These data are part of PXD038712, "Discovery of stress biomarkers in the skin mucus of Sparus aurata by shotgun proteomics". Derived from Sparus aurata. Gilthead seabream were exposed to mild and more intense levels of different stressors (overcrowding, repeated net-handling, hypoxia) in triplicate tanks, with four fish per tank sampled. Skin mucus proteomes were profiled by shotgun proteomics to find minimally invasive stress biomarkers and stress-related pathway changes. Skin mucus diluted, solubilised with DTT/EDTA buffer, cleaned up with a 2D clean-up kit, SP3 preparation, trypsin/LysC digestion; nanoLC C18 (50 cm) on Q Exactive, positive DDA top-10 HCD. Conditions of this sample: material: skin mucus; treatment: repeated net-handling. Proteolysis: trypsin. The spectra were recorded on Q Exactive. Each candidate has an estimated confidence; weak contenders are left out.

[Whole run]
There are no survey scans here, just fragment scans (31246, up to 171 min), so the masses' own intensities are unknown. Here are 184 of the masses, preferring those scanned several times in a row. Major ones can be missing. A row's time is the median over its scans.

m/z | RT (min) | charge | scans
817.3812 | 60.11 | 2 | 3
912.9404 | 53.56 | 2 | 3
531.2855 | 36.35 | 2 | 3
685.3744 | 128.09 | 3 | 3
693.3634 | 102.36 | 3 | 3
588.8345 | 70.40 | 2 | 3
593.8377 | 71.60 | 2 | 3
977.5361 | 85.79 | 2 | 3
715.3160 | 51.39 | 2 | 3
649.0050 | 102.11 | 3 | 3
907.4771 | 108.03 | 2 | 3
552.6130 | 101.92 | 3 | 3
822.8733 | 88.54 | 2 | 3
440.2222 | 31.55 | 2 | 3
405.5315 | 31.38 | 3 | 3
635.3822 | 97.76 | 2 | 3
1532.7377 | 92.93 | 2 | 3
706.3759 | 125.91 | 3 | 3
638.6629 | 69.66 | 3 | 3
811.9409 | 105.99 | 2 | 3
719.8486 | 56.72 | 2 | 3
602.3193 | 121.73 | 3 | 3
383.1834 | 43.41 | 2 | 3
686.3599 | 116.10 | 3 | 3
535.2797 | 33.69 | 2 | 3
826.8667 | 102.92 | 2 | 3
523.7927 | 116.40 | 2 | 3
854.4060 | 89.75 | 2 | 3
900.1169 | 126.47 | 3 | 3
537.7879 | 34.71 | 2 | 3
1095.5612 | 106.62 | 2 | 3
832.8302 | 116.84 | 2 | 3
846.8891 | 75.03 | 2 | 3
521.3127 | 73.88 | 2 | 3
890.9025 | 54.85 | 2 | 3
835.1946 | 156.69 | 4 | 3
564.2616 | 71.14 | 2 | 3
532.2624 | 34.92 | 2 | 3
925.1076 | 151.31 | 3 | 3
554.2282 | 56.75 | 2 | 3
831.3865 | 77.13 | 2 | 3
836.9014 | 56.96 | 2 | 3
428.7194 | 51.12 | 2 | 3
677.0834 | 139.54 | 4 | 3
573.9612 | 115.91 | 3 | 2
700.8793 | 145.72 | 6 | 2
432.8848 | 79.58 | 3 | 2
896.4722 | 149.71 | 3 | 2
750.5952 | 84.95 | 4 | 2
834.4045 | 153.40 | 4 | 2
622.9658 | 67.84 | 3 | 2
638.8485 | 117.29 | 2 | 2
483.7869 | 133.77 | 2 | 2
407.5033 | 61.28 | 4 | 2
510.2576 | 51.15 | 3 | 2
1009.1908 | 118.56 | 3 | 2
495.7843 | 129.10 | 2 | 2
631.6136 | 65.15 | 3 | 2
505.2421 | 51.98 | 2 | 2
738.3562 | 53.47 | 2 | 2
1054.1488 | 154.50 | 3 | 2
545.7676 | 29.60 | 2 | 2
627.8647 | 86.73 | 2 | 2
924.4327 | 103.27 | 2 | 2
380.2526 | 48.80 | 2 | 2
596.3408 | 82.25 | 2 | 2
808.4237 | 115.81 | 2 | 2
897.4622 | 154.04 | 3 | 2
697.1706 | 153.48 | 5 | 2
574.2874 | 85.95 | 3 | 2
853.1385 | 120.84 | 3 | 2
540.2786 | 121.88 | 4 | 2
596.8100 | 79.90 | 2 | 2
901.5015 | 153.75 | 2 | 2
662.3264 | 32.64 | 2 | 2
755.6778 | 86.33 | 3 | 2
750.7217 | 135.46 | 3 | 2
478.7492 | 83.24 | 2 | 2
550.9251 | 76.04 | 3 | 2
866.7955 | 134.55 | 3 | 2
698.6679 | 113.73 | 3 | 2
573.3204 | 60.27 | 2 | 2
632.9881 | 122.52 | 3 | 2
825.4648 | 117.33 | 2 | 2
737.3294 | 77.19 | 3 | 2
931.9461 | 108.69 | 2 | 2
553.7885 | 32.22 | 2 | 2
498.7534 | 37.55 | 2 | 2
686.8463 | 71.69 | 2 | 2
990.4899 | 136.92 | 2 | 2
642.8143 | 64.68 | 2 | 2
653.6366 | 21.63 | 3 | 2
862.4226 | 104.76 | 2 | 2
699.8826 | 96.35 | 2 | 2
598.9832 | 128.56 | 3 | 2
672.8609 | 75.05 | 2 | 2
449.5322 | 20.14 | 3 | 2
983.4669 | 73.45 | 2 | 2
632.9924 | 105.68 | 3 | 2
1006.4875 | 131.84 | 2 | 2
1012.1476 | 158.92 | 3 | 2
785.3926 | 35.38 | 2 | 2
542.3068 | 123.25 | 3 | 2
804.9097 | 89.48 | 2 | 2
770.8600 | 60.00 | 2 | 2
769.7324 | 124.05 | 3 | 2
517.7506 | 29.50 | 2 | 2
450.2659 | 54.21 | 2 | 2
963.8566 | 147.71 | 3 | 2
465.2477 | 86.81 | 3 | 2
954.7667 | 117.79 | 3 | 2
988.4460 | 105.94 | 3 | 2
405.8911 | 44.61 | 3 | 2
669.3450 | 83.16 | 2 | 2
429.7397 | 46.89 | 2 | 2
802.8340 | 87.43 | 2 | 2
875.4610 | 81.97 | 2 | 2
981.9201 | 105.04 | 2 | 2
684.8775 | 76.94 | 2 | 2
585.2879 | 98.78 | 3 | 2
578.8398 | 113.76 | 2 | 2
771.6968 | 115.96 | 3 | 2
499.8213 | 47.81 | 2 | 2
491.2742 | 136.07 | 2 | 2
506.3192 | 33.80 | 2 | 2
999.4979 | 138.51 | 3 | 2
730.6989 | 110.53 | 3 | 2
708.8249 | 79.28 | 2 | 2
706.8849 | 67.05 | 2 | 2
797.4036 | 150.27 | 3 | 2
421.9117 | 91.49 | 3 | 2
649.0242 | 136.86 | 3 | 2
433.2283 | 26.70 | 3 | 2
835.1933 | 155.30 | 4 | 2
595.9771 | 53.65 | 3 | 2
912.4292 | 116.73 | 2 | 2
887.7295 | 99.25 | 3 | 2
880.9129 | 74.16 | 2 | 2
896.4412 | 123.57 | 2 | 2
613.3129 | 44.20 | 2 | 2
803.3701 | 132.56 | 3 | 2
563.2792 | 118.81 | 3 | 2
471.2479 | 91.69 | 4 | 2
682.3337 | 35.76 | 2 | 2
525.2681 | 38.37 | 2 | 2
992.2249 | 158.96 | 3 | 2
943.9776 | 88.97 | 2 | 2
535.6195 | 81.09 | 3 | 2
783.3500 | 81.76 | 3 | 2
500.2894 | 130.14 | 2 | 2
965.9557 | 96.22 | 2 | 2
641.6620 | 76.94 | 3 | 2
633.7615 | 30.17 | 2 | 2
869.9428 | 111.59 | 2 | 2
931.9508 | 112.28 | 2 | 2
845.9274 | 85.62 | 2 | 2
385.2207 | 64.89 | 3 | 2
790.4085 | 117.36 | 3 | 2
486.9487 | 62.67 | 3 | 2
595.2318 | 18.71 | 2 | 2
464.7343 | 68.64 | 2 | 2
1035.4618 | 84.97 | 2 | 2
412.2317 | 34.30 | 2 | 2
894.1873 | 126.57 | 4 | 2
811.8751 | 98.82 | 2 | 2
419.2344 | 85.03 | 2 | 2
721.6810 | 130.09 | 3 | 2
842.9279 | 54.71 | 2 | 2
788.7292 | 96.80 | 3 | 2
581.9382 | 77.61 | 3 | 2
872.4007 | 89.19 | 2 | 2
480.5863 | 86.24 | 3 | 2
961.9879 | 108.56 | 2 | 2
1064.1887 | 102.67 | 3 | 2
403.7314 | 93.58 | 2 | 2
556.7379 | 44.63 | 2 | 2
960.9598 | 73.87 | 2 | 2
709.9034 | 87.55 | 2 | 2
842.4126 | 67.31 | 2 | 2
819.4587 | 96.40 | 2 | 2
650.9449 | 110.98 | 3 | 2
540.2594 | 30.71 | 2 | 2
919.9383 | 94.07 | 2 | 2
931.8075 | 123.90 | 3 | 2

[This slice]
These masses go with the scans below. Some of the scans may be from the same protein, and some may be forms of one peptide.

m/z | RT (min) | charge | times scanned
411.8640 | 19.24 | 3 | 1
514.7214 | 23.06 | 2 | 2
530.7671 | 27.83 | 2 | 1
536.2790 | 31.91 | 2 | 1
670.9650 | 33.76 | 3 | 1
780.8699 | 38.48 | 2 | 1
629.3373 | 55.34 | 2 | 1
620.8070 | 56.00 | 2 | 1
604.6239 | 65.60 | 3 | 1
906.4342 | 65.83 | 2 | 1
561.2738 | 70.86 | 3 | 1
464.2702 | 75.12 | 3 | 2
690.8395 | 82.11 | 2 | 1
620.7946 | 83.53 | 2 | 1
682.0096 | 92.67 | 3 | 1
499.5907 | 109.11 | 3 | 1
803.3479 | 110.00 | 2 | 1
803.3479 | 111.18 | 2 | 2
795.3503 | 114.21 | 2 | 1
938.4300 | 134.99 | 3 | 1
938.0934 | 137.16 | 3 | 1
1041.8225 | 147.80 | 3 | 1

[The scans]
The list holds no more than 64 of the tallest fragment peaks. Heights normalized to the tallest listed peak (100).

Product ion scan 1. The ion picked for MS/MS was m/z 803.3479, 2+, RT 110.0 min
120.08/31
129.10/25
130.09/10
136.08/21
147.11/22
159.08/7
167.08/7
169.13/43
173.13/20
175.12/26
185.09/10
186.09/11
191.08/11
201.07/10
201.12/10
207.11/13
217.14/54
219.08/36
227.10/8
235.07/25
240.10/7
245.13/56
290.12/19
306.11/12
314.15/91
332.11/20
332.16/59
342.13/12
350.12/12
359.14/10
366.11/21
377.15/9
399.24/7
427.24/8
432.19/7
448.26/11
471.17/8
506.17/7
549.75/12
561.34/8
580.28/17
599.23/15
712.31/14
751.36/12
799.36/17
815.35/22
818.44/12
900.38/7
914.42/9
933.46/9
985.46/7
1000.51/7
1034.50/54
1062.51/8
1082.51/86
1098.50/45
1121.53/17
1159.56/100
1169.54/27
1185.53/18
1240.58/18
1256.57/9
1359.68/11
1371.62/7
Fragment ions:
mz,ion
175.12,y1
815.35,y7
914.42,y8
1098.50,y10
549.75,y10^2
1185.53,y11
1256.57,y12
219.08,b2
350.12,b3
751.36,y7-CH4SO
1034.50,y10-CH4SO
1121.53,y11-CH4SO
201.07,b2-H2O
332.11,b3-H2O
191.08,a2
120.08,imm. F
Leading candidate: MSMASPSVGSMFM(+15.99)AR
Certainty: tentative
Could also be: MSMASPSVGSM(+15.99)FMAR [tentative]
From: Keratin 5 (LOC115584555, A0A671UA90) (or a close relative)
Another precursor seems to contribute: IMSIPEDEQIGMLK [z=2] - y1 147.11, b2 245.13, b3 332.16, y4 448.26, y5 561.34, y7 818.44, y8 933.46, y9 1062.51, y10 1159.56, y12 1359.68

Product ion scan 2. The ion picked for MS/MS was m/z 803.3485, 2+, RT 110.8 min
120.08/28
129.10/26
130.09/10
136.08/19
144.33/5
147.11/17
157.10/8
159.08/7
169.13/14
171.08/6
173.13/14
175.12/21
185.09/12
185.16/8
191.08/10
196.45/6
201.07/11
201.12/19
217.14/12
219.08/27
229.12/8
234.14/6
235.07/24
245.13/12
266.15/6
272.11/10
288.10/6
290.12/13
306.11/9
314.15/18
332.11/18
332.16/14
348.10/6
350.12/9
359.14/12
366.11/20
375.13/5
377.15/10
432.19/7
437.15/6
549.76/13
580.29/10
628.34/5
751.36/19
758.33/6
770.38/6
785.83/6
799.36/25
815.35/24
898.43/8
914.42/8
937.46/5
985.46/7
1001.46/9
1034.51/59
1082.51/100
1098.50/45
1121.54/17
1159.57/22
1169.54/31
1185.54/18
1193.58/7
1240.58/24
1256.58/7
Fragment ions:
mz,ion
175.12,y1
758.33,y6
815.35,y7
914.42,y8
1001.46,y9
1098.50,y10
549.76,y10^2
1185.54,y11
1256.58,y12
219.08,b2
350.12,b3
751.36,y7-CH4SO
937.46,y9-CH4SO
1034.51,y10-CH4SO
1121.54,y11-CH4SO
201.07,b2-H2O
332.11,b3-H2O
191.08,a2
272.11,internal-SMA-H2O
290.12,internal-SMA
377.15,internal-SMAS
120.08,imm. F
Leading candidate: MSMASPSVGSMFM(+15.99)AR
Certainty: tentative
Could also be: MSMASPSVGSM(+15.99)FMAR [tentative]
From: Keratin 5 (LOC115584555, A0A671UA90) (or a close relative)

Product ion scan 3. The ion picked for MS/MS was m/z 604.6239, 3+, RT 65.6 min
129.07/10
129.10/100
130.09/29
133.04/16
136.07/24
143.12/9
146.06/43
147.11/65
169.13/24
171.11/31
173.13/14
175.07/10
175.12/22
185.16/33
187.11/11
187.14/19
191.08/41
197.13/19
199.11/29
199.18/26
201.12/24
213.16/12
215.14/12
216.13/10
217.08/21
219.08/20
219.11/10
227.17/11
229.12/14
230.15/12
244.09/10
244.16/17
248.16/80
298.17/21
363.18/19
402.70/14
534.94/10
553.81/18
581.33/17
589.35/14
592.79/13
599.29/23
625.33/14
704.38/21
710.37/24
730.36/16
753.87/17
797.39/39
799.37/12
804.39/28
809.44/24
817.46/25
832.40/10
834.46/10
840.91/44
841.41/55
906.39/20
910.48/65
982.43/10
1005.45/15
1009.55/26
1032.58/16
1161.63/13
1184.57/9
Fragment ions:
mz,ion
147.11,y1
248.16,y2
363.18,y3
589.35,y5
704.38,y6
817.46,y7
1032.58,y9
1161.63,y10
710.37,y12^2
753.87,y13^2
797.39,y14^2
840.91,y15^2
219.08,b2
129.10,y1-H2O
130.09,y1-NH3
230.15,y2-H2O
191.08,a2
841.41,y15^2 13C
Leading candidate: MSSSEEESKIDLLDTK
Certainty: firm
Could also be: none
From: Tyrosine--tRNA ligase (YARS1, A0A671U9T9)

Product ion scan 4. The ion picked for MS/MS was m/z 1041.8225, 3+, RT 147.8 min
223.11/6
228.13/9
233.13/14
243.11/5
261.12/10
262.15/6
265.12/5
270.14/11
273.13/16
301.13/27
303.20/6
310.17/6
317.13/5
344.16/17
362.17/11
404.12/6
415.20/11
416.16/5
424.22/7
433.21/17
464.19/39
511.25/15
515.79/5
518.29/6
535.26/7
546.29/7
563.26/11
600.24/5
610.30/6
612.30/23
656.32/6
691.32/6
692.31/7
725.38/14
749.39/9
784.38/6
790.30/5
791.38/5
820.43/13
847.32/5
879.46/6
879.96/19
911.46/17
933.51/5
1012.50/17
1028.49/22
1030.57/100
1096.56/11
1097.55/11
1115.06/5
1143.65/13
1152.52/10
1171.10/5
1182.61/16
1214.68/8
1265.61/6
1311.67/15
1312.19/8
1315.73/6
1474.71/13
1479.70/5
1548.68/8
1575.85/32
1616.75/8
Fragment ions:
mz,ion
303.20,y3
610.30,y5
1152.52,y10
1265.61,y11
1479.70,y13
1616.75,y14
1028.49,y18^2
270.14,b3-H2O
433.21,b4-H2O
Leading candidate: VTSYC(+57.02)DQTLPGWVHDVLGNNWAC(+57.02)FVGK
Certainty: good
Could also be: none
From: Dipeptidyl peptidase 1 (CTSC, A0A671UTY8)

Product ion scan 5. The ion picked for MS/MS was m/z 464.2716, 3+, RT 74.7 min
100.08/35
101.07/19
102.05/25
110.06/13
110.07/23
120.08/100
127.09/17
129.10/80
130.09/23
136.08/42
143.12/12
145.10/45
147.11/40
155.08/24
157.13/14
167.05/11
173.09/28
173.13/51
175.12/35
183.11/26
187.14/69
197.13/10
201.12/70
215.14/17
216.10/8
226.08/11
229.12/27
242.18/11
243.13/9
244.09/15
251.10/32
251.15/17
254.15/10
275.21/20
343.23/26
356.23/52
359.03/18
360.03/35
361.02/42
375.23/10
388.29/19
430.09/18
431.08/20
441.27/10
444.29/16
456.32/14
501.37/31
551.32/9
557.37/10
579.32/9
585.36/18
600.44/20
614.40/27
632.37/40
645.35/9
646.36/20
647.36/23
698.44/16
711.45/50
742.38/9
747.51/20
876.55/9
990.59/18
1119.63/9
Fragment ions:
mz,ion
147.11,y1
275.21,y2
388.29,y3
501.37,y4
600.44,y5
747.51,y6
876.55,y7
990.59,y8
1119.63,y9
173.09,b2
129.10,y1-H2O
130.09,y1-NH3
551.32,y9-H2O^2
155.08,b2-H2O
254.15,b3-H2O
145.10,a2
102.05,imm. E
120.08,imm. F
Leading candidate: ATVENEFVLLKK
Certainty: firm
Could also be: none
From: Keratin 5 (LOC115584555, A0A671UA90) (or a close relative)

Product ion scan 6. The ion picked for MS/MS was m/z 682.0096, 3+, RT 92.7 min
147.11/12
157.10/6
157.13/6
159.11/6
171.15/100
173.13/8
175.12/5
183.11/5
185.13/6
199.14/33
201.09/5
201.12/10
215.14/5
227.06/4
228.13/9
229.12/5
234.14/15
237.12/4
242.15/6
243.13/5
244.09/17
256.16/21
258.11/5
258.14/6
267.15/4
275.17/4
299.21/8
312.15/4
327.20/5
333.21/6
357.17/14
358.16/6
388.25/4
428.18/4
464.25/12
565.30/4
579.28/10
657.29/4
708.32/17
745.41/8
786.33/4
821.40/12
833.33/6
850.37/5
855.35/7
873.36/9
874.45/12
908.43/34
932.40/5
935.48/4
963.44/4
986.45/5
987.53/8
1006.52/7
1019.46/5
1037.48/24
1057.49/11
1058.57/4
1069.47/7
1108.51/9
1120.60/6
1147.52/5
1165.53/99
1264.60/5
Fragment ions:
mz,ion
147.11,y1
275.17,y2
388.25,y3
745.41,y6
874.45,y7
987.53,y8
1058.57,y9
657.29,b5
786.33,b6
873.36,b7
986.45,b8
1057.49,b9
258.14,y2-NH3
855.35,b7-H2O
428.18,b7-H2O^2
Leading candidate: ERDQQESLALEDLELQK
Certainty: good
Could also be: none
From: Golgin A4 (GOLGA4, A0A671YR02)

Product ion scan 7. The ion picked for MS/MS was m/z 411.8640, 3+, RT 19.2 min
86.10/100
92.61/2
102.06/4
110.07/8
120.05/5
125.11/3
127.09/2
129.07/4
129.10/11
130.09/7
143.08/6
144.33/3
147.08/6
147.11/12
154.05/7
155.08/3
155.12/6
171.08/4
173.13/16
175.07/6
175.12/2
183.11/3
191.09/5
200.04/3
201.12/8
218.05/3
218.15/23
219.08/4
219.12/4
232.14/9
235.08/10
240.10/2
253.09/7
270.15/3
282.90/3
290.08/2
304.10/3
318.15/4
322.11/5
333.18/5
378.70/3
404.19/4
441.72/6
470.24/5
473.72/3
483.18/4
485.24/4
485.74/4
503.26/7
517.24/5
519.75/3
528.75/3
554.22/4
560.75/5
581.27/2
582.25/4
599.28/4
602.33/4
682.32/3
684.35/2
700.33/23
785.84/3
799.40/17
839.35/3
Fragment ions:
mz,ion
147.11,y1
218.15,y2
333.18,y3
470.24,y4
599.28,y5
700.33,y6
799.40,y7
473.72,y8^2
517.24,y9^2
560.75,y10^2
201.12,b2
129.10,y1-H2O
130.09,y1-NH3
581.27,y5-H2O
582.25,y5-NH3
682.32,y6-H2O
441.72,y8-CH4SO^2
485.24,y9-CH4SO^2
528.75,y10-CH4SO^2
183.11,b2-H2O
270.15,b3-H2O
173.13,a2
147.08,internal-SS-CO
175.07,internal-SS
235.08,internal-SM(+15.99)
253.09,internal-HD
304.10,internal-SSM(+15.99)-H2O
322.11,internal-SSM(+15.99)
483.18,internal-TEHD
86.10,imm. L/I
102.06,imm. E
110.07,imm. H
485.74,y9-CH4SO^2 13C
Leading candidate: LSSM(+15.99)VTEHDAK
Certainty: firm
Could also be: none
From: Tyrosine--tRNA ligase (YARS1, A0A671U9T9)

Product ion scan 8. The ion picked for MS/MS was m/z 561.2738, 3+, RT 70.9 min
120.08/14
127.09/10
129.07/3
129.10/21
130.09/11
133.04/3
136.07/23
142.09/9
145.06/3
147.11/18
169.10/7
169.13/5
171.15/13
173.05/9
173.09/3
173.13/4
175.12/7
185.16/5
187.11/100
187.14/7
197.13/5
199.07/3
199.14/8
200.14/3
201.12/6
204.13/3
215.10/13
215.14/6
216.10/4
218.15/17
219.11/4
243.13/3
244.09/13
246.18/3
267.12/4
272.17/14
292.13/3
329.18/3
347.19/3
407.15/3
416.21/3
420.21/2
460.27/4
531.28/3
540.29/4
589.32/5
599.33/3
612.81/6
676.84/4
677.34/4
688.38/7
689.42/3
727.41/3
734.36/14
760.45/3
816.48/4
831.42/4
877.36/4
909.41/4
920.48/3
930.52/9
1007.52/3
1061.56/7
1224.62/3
Fragment ions:
mz,ion
147.11,y1
218.15,y2
347.19,y3
460.27,y4
589.32,y5
688.38,y6
816.48,y7
930.52,y8
1061.56,y9
531.28,y9^2
1224.62,y10
612.81,y10^2
676.84,y12^2
734.36,y13^2
215.10,b2
129.10,y1-H2O
130.09,y1-NH3
200.14,y2-H2O
201.12,y2-NH3
329.18,y3-H2O
187.11,a2
129.07,internal-GA
145.06,internal-DG-CO
173.05,internal-DG
215.14,internal-EL-CO
243.13,internal-EL
244.09,internal-DGA
292.13,internal-GAY
407.15,internal-DGAY
136.07,imm. Y
677.34,y12^2 13C
Leading candidate: DVDGAYMNKVELEAK
Certainty: firm
Could also be: none
From: Keratin 5 (LOC115584555, A0A671UA90) (or a close relative)

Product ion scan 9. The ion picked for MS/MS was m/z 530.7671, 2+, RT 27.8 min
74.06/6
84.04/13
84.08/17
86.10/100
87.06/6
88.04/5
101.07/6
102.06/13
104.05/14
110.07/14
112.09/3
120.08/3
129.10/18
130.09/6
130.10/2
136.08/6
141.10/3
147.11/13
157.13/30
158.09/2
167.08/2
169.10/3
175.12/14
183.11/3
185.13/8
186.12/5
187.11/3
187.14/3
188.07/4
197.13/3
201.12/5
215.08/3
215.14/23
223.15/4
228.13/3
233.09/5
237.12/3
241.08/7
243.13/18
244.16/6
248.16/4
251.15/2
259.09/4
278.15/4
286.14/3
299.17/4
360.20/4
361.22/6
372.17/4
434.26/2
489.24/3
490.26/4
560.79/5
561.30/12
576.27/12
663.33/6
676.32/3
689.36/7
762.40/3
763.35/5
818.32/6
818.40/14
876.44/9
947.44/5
Fragment ions:
mz,ion
175.12,y1
360.20,y3
489.24,y4
576.27,y5
689.36,y6
818.40,y7
947.44,y8
243.13,b2
372.17,b3
158.09,y1-NH3
215.14,a2
84.04,imm. E-H2O
86.10,imm. L/I
87.06,imm. N
102.06,imm. E
112.09,imm. R-NH3
Leading candidate: IEELSEANR
Certainty: firm
Could also be: none
From: Golgin A4 (GOLGA4, A0A671YR02)

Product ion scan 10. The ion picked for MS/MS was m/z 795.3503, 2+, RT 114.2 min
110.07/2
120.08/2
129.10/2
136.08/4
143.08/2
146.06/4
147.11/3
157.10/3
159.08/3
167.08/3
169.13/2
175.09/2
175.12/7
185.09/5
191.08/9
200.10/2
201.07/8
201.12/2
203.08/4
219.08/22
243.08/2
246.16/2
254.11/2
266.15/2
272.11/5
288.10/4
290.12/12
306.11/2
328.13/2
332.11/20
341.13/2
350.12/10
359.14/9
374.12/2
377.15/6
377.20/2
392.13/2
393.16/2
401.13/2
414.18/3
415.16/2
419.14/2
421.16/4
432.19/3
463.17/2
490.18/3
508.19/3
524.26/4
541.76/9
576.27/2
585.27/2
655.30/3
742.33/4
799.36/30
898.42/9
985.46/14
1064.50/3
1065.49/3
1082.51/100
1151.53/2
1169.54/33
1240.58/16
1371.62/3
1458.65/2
Fragment ions:
mz,ion
175.12,y1
246.16,y2
377.20,y3
524.26,y4
655.30,y5
742.33,y6
799.36,y7
898.42,y8
985.46,y9
1082.51,y10
541.76,y10^2
1169.54,y11
585.27,y11^2
1240.58,y12
1371.62,y13
1458.65,y14
219.08,b2
350.12,b3
421.16,b4
508.19,b5
1064.50,y10-H2O
1065.49,y10-NH3
1151.53,y11-H2O
576.27,y11-H2O^2
201.07,b2-H2O
332.11,b3-H2O
490.18,b5-H2O
191.08,a2
393.16,a4
129.10,internal-VG-CO
157.10,internal-VG
159.08,internal-AS
167.08,internal-SP-H2O
175.09,internal-MA-CO
185.09,internal-SP
203.08,internal-MA
272.11,internal-SMA-H2O
290.12,internal-SMA
377.15,internal-SMAS
120.08,imm. F
Leading candidate: MSMASPSVGSMFMAR
Certainty: firm
Could also be: none
From: Keratin 5 (LOC115584555, A0A671UA90) (or a close relative)

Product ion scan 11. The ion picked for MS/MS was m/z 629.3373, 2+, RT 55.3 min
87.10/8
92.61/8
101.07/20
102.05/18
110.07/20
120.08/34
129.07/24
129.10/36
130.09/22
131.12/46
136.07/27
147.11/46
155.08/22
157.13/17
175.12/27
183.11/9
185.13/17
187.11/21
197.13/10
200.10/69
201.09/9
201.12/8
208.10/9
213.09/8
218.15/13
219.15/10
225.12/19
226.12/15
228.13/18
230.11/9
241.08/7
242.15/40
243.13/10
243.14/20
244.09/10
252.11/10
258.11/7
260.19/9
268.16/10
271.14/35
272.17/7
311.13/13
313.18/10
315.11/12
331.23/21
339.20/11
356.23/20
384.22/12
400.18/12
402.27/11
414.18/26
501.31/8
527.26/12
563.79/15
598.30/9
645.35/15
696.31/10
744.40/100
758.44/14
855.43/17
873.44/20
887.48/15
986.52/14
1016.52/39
Fragment ions:
mz,ion
147.11,y1
260.19,y2
331.23,y3
402.27,y4
645.35,y6
758.44,y7
887.48,y8
1016.52,y9
242.15,b2
129.10,y1-H2O
130.09,y1-NH3
563.79,y10-H2O^2
225.12,b2-NH3
101.07,imm. Q
102.05,imm. E
Leading candidate: LQEELNEAALK
Certainty: firm
Could also be: none
From: Golgin A4 (GOLGA4, A0A671YR02)

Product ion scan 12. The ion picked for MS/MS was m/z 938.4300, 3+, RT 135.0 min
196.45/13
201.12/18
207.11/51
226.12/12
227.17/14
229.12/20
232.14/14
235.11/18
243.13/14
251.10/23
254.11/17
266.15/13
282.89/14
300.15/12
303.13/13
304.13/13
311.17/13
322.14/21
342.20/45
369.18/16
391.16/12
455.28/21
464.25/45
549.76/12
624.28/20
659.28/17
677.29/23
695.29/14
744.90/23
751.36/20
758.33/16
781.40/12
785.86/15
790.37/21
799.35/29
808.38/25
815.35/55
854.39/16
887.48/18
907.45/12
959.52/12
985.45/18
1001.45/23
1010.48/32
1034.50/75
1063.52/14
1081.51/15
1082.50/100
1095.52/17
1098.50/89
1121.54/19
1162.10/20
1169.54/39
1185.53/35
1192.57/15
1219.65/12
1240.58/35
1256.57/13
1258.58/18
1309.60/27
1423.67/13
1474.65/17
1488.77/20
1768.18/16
Fragment ions:
mz,ion
758.33,y6
815.35,y7
1001.45,y9
1098.50,y10
549.76,y10^2
1185.53,y11
1256.57,y12
1474.65,y14
235.11,b2
322.14,b3
695.29,b7
808.38,b8
907.45,b9
751.36,y7-CH4SO
1034.50,y10-CH4SO
1121.54,y11-CH4SO
1192.57,y12-CH4SO
304.13,b3-H2O
391.16,b4-H2O
677.29,b7-H2O
790.37,b8-H2O
207.11,a2
303.13,internal-SSQ
Leading candidate: SFSSQSAIVGSRMSMASPSVGSMFM(+15.99)AR picked at isotope +1
Certainty: tentative
Could also be: SFSSQSAIVGSRMSMASPSVGSM(+15.99)FMAR picked at isotope +1 [speculative]
From: Keratin 5 (LOC115584555, A0A671UA90) (or a close relative)

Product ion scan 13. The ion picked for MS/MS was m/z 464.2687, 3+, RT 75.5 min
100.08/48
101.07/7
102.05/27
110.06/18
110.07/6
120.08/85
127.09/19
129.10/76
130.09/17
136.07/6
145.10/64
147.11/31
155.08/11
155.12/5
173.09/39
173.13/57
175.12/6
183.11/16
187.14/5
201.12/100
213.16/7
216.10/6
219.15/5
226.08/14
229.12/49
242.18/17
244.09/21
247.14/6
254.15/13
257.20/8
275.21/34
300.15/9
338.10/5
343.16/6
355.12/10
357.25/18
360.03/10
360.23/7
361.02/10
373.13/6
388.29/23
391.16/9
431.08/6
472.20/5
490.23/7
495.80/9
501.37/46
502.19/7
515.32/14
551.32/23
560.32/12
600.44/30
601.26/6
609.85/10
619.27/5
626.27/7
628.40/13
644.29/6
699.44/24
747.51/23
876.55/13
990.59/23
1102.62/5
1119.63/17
The same precursor as scan 5. Shared peaks include that scan's y2, y3, y4, y5, y6, y7, y8 and y9.
Fragment ions:
mz,ion
147.11,y1
275.21,y2
388.29,y3
501.37,y4
600.44,y5
747.51,y6
876.55,y7
990.59,y8
495.80,y8^2
1119.63,y9
560.32,y9^2
609.85,y10^2
173.09,b2
644.29,b6
129.10,y1-H2O
130.09,y1-NH3
257.20,y2-H2O
1102.62,y9-NH3
551.32,y9-H2O^2
155.08,b2-H2O
254.15,b3-H2O
626.27,b6-H2O
145.10,a2
173.13,internal-TV-CO
183.11,internal-TV-H2O
201.12,internal-TV
213.16,internal-VL
216.10,internal-EN-CO
219.15,internal-FV-CO
226.08,internal-EN-H2O
229.12,internal-VE
242.18,internal-LK
244.09,internal-EN
247.14,internal-FV
343.16,internal-VEN
355.12,internal-ENE-H2O
360.23,internal-FVL
373.13,internal-ENE
391.16,internal-NEF
472.20,internal-VENE
490.23,internal-NEFV
102.05,imm. E
120.08,imm. F
Leading candidate: ATVENEFVLLKK
Certainty: firm
Could also be: none
From: Keratin 5 (LOC115584555, A0A671UA90) (or a close relative)

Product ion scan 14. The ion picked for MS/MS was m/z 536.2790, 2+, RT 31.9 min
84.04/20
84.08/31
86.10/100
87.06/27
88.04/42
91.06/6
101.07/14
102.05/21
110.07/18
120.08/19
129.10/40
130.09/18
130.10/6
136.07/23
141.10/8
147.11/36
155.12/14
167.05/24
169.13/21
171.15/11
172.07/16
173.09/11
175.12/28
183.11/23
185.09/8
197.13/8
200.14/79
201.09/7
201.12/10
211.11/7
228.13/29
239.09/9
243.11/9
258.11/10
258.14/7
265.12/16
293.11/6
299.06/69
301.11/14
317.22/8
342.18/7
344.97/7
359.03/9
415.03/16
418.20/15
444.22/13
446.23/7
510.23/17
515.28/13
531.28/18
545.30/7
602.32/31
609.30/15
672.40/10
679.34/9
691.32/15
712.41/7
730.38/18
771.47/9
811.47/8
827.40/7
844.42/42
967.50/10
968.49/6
Fragment ions:
mz,ion
175.12,y1
418.20,y3
531.28,y4
602.32,y5
730.38,y6
844.42,y7
228.13,b2
342.18,b3
827.40,y7-NH3
211.11,b2-NH3
87.06,a1
200.14,a2
84.04,imm. E-H2O
86.10,imm. L/I
101.07,imm. Q
102.05,imm. E
Leading candidate: NLNQALNER
Certainty: firm
Could also be: none
From: Golgin A4 (GOLGA4, A0A671YR02)

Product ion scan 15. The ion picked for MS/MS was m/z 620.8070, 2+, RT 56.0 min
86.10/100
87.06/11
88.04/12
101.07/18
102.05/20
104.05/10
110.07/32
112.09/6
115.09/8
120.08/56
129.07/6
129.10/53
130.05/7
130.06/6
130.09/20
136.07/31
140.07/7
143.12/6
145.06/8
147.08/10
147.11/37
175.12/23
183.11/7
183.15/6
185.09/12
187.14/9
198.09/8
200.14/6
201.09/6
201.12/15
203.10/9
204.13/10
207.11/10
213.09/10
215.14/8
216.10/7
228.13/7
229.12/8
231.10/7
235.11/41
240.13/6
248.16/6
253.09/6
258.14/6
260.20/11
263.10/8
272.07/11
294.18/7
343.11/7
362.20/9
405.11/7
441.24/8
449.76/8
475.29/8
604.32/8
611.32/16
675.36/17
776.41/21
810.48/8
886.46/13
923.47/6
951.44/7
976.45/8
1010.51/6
Fragment ions:
mz,ion
147.11,y1
248.16,y2
362.20,y3
475.29,y4
604.32,y5
675.36,y6
776.41,y7
923.47,y8
1010.51,y9
231.10,b2
129.10,y1-H2O
130.09,y1-NH3
213.09,b2-H2O
102.05,a1
203.10,a2
86.10,imm. L/I
87.06,imm. N
120.08,imm. F
Leading candidate: ETSFTAELNTK
Certainty: firm
Could also be: none
From: Golgin A4 (GOLGA4, A0A671YR02)

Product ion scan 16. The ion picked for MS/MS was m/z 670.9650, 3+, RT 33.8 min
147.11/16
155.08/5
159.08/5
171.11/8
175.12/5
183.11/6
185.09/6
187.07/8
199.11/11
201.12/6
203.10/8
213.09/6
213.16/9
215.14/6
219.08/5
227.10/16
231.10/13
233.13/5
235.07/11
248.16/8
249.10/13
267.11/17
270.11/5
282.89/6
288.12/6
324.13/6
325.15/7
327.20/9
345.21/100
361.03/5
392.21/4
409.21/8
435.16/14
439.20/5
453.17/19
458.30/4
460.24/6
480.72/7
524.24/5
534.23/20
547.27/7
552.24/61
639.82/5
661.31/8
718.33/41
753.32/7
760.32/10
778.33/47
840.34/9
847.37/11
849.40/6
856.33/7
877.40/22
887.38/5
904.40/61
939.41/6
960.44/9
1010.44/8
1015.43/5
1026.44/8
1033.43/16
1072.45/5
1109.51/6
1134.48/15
Fragment ions:
mz,ion
147.11,y1
248.16,y2
345.21,y3
460.24,y4
547.27,y5
661.31,y6
718.33,y7
847.37,y8
904.40,y9
1033.43,y10
1134.48,y11
267.11,b2
324.13,b3
453.17,b4
552.24,b5
325.15,b6^2
778.33,b7
877.40,b8
439.20,b8^2
327.20,y3-H2O
1015.43,y10-H2O
249.10,b2-H2O
435.16,b4-H2O
534.23,b5-H2O
760.32,b7-H2O
960.44,b9-H2O
480.72,b9-H2O^2
524.24,a5
849.40,a8
159.08,internal-GE-CO
171.11,internal-PT-CO
183.11,internal-VT-H2O
185.09,internal-DP-CO
187.07,internal-GE
199.11,internal-PT
201.12,internal-VT
203.10,internal-TE-CO
213.09,internal-DP
227.10,internal-PE
231.10,internal-TE
270.11,internal-TEG-H2O
288.12,internal-TEG
Leading candidate: EHGEVPEVTEGEGNSDPTK
Certainty: firm
Could also be: none
From: Golgin A4 (GOLGA4, A0A671YR02)

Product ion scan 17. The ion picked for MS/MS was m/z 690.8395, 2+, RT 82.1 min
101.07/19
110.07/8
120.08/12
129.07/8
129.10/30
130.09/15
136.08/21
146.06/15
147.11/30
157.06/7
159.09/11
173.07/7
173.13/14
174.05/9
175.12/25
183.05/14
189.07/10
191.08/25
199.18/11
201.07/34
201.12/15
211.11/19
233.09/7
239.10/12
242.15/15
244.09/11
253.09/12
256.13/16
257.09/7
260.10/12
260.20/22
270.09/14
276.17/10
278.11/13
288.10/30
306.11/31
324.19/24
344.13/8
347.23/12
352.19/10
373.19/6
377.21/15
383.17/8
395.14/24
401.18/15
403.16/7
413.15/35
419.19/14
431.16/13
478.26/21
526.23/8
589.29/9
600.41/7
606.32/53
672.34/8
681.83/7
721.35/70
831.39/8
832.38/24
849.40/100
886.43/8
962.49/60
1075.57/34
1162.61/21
Fragment ions:
mz,ion
175.12,y1
276.17,y2
377.21,y3
478.26,y4
606.32,y5
721.35,y6
849.40,y7
962.49,y8
1075.57,y9
1162.61,y10
306.11,b2
419.19,b3
589.29,y5-NH3
831.39,y7-H2O
832.38,y7-NH3
288.10,b2-H2O
401.18,b3-H2O
191.08,a1
278.11,a2
681.83,precursor-H2O^2
173.13,internal-SL-CO
201.12,internal-SL
242.15,internal-LQ
244.09,internal-QD
101.07,imm. Q
159.09,imm. W
Leading candidate: W(+31.99)SLLQDQTTTR
Certainty: good
Could also be: none
From: Keratin 5 (LOC115584555, A0A671UA90) (or a close relative)

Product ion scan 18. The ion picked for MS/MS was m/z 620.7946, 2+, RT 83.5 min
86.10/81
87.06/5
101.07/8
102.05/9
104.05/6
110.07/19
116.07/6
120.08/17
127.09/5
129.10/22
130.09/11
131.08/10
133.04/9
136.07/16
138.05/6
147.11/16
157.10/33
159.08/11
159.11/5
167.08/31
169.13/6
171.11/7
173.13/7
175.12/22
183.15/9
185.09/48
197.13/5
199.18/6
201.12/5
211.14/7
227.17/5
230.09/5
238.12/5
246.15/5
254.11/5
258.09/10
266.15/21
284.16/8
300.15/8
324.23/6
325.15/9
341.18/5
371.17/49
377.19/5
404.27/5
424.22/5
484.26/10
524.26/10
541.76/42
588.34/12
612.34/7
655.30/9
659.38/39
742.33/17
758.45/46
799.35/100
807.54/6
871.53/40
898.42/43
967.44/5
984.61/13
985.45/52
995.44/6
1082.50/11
Compared with scan 10, this peptide measures about 349.11 Da lighter. Recurring here: scan 10's y4, y5, y6, y7, y8, y9, y10 and y10^2. Shifted by that mass: that scan's b5 to 159.08 (b2 here).
Fragment ions:
mz,ion
175.12,y1
246.15,y2
377.19,y3
524.26,y4
655.30,y5
742.33,y6
799.35,y7
898.42,y8
985.45,y9
1082.50,y10
541.76,y10^2
159.08,b2
967.44,y9-H2O
238.12,b3-H2O
325.15,b4-H2O
424.22,b5-H2O
131.08,a2
266.15,internal-PSV-H2O
284.16,internal-PSV
341.18,internal-PSVG
104.05,imm. M
120.08,imm. F
Leading candidate: ASPSVGSMFMAR
Certainty: firm
Could also be: none
From: Keratin 5 (LOC115584555, A0A671UA90) (or a close relative)

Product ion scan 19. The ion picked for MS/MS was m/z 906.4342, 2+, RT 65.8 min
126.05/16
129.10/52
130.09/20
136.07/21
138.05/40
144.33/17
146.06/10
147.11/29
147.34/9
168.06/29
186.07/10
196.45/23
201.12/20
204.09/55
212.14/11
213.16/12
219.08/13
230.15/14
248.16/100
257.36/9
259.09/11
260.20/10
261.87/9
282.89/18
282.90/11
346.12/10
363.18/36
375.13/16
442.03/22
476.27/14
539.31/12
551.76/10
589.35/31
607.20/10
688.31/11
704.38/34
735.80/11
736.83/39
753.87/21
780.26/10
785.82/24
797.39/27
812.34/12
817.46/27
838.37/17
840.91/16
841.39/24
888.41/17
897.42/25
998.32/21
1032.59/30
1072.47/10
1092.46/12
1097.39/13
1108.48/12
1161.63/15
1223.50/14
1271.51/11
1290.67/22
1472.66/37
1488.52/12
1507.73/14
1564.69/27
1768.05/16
The same neutral mass as scan 3, in a different charge state and at about the same time. Shared peaks include that scan's y5, y6, y7, y9, y10, y13^2, y14^2 and y15^2.
Fragment ions:
mz,ion
147.11,y1
248.16,y2
363.18,y3
476.27,y4
589.35,y5
704.38,y6
817.46,y7
1032.59,y9
1161.63,y10
1290.67,y11
753.87,y13^2
797.39,y14^2
840.91,y15^2
219.08,b2
780.26,b7
1108.48,b10
1223.50,b11
1564.69,b14
129.10,y1-H2O
130.09,y1-NH3
230.15,y2-H2O
375.13,b4-H2O
897.42,precursor-H2O^2
259.09,internal-EE
346.12,internal-SEE
Leading candidate: MSSSEEESKIDLLDTK
Certainty: firm
Could also be: none
From: Tyrosine--tRNA ligase (YARS1, A0A671U9T9)

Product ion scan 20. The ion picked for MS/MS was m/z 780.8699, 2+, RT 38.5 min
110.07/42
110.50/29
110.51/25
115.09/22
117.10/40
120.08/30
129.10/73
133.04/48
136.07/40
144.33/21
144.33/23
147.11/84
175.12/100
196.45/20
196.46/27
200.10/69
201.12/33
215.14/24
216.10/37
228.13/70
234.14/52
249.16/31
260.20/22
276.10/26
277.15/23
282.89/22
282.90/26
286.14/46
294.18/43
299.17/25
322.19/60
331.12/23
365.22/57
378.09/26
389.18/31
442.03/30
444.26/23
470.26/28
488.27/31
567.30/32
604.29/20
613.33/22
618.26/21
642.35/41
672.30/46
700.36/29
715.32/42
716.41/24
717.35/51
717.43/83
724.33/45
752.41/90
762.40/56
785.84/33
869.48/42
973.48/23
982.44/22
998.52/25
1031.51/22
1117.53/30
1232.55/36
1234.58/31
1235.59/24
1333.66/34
Fragment ions:
mz,ion
147.11,y1
234.14,y2
613.33,y5
700.36,y6
973.48,y8
1117.53,y10
1232.55,y11
724.33,y13^2
201.12,b2
129.10,y1-H2O
672.30,y12-NH3^2
715.32,y13-H2O^2
331.12,internal-SQD
110.07,imm. H
133.04,imm. C(cam)
Leading candidate: ISQDGSC(+57.02)LSHELSK
Certainty: firm
Could also be: none
From: Golgin A4 (GOLGA4, A0A671YR02)

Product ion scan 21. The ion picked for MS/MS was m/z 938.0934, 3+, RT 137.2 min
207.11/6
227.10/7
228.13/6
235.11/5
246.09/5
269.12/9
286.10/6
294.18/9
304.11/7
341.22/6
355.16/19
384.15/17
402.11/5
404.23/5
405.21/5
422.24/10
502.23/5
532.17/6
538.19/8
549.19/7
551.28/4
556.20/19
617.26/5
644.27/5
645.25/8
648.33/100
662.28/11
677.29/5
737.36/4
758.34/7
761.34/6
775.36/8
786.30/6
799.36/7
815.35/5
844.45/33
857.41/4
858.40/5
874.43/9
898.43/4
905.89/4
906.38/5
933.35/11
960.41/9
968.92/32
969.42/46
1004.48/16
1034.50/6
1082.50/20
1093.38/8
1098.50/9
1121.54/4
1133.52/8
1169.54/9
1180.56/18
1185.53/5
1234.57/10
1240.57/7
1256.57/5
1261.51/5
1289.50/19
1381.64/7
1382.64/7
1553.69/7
Fragment ions:
mz,ion
799.36,y7
898.43,y8
1082.50,y10
1169.54,y11
1240.57,y12
235.11,b2
677.29,b7-H2O
207.11,a2
Leading candidate: SFSSQSAIVGSRMSM(+15.99)ASPSVGSMFMAR
Certainty: speculative
Could also be: SFSSQSAIVGSRM(+15.99)SMASPSVGSMFMAR [speculative]
From: Keratin 5 (LOC115584555, A0A671UA90) (or a close relative), if the peptide is right

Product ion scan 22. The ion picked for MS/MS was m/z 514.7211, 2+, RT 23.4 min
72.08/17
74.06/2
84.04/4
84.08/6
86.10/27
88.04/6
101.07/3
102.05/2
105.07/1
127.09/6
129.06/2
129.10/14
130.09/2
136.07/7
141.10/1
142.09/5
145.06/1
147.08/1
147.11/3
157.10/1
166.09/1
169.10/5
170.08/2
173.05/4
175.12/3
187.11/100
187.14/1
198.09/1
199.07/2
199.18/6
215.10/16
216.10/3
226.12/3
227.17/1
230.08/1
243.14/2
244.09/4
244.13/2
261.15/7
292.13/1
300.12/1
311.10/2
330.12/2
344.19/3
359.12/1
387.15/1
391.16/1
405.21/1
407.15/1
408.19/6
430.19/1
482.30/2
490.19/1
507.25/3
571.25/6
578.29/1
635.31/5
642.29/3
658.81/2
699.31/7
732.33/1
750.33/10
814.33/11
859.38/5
Against scan 8, this peptide measures about 653.37 Da lighter. The peaks in common include that scan's b2 and y1. Shifted by that mass: scan 8's y9 to 408.19 (y3 here), y10 to 571.25 (y4 here).
Fragment ions:
mz,ion
147.11,y1
261.15,y2
408.19,y3
571.25,y4
642.29,y5
699.31,y6
814.33,y7
215.10,b2
330.12,b3
387.15,b4
129.10,y1-H2O
130.09,y1-NH3
243.14,y2-H2O
244.13,y2-NH3
344.19,y3-CH4SO
391.16,y3-NH3
507.25,y4-CH4SO
578.29,y5-CH4SO
635.31,y6-CH4SO
750.33,y7-CH4SO
88.04,a1
187.11,a2
101.07,internal-GA-CO
129.06,internal-GA
145.06,internal-DG-CO
173.05,internal-DG
244.09,internal-DGA
292.13,internal-GAY
311.10,internal-YM(+15.99)
407.15,internal-DGAY
72.08,imm. V
84.08,imm. K-NH3
136.07,imm. Y
Leading candidate: DVDGAYM(+15.99)NK
Certainty: firm
Could also be: none
From: Keratin 5 (LOC115584555, A0A671UA90) (or a close relative)

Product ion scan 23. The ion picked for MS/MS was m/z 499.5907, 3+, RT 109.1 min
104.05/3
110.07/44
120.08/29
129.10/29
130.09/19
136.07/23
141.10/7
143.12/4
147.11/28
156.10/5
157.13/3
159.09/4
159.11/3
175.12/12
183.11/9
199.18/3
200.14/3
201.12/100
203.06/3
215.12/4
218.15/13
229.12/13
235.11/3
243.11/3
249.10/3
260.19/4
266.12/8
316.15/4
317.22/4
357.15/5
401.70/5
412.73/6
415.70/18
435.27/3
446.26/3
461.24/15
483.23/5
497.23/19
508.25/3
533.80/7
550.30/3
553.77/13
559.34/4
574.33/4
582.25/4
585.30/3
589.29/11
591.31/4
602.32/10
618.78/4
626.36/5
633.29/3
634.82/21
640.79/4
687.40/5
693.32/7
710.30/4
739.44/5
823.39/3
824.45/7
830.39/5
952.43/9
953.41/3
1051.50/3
Fragment ions:
mz,ion
147.11,y1
218.15,y2
317.22,y3
159.11,y3^2
446.26,y4
559.34,y5
687.40,y6
824.45,y7
412.73,y7^2
533.80,y9^2
591.31,y10^2
634.82,y11^2
461.24,y12^3
229.12,b2
316.15,b3
1051.50,b9
129.10,y1-H2O
130.09,y1-NH3
200.14,y2-H2O
215.12,y4-NH3^2
201.12,a2
203.06,internal-SD
266.12,internal-HQ
508.25,internal-LEHQ
110.07,imm. H
Leading candidate: DLSDLEHQLEVAK
Certainty: firm
Could also be: none
From: Golgin A4 (GOLGA4, A0A671YR02)

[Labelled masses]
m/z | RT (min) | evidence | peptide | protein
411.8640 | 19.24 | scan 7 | LSSM(+15.99)VTEHDAK | YARS1
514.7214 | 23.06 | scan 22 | DVDGAYM(+15.99)NK | Keratin 5 (A0A671UA90) (or a close relative)
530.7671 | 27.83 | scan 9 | IEELSEANR | GOLGA4
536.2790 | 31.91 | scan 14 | NLNQALNER | GOLGA4
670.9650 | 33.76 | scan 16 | EHGEVPEVTEGEGNSDPTK | GOLGA4
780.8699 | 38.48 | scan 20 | ISQDGSC(+57.02)LSHELSK | GOLGA4
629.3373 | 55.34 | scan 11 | LQEELNEAALK | GOLGA4
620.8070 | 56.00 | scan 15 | ETSFTAELNTK | GOLGA4
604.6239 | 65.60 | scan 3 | MSSSEEESKIDLLDTK | YARS1
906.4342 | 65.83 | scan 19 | MSSSEEESKIDLLDTK | YARS1
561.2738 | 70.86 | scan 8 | DVDGAYMNKVELEAK | Keratin 5 (A0A671UA90) (or a close relative)
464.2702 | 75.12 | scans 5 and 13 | ATVENEFVLLKK | Keratin 5 (A0A671UA90) (or a close relative)
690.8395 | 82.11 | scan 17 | W(+31.99)SLLQDQTTTR | Keratin 5 (A0A671UA90) (or a close relative)
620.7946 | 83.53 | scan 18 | ASPSVGSMFMAR | Keratin 5 (A0A671UA90) (or a close relative)
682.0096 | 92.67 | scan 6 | ERDQQESLALEDLELQK | GOLGA4
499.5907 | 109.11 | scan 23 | DLSDLEHQLEVAK | GOLGA4
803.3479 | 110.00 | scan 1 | MSMASPSVGSMFM(+15.99)AR (site uncertain) | Keratin 5 (A0A671UA90) (or a close relative)
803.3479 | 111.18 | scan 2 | MSMASPSVGSMFM(+15.99)AR (site uncertain) | Keratin 5 (A0A671UA90) (or a close relative)
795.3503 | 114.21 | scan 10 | MSMASPSVGSMFMAR | Keratin 5 (A0A671UA90) (or a close relative)
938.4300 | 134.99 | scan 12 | SFSSQSAIVGSRMSMASPSVGSMFM(+15.99)AR picked at isotope +1 (site uncertain) | Keratin 5 (A0A671UA90) (or a close relative)
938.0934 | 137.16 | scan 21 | SFSSQSAIVGSRMSM(+15.99)ASPSVGSMFMAR (only a guess) | Keratin 5 (A0A671UA90) (or a close relative), if the peptide is right
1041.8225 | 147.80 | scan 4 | VTSYC(+57.02)DQTLPGWVHDVLGNNWAC(+57.02)FVGK | CTSC

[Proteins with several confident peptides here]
- Scans 1, 2, 5, 8, 10, 12, 13, 17, 18 and 22: 7 peptides of Keratin 5 (LOC115584555, A0A671UA90). These scans cover residues 46-72, 190-200 and 254-280 of its 561 residues. Scan 21 may belong here too.
- Scans 3, 7 and 19: 2 peptides of Tyrosine--tRNA ligase (YARS1, A0A671U9T9). These scans cover residues 136-146 and 223-238 of its 533 residues.
- Scans 6, 9, 11, 14, 15, 16, 20 and 23: 8 peptides of Golgin A4 (GOLGA4, A0A671YR02). These scans cover residues 325-343, 581-597, 632-645, 875-887, 915-925, 1123-1133, 1154-1162 and 1286-1294 of its 2044 residues.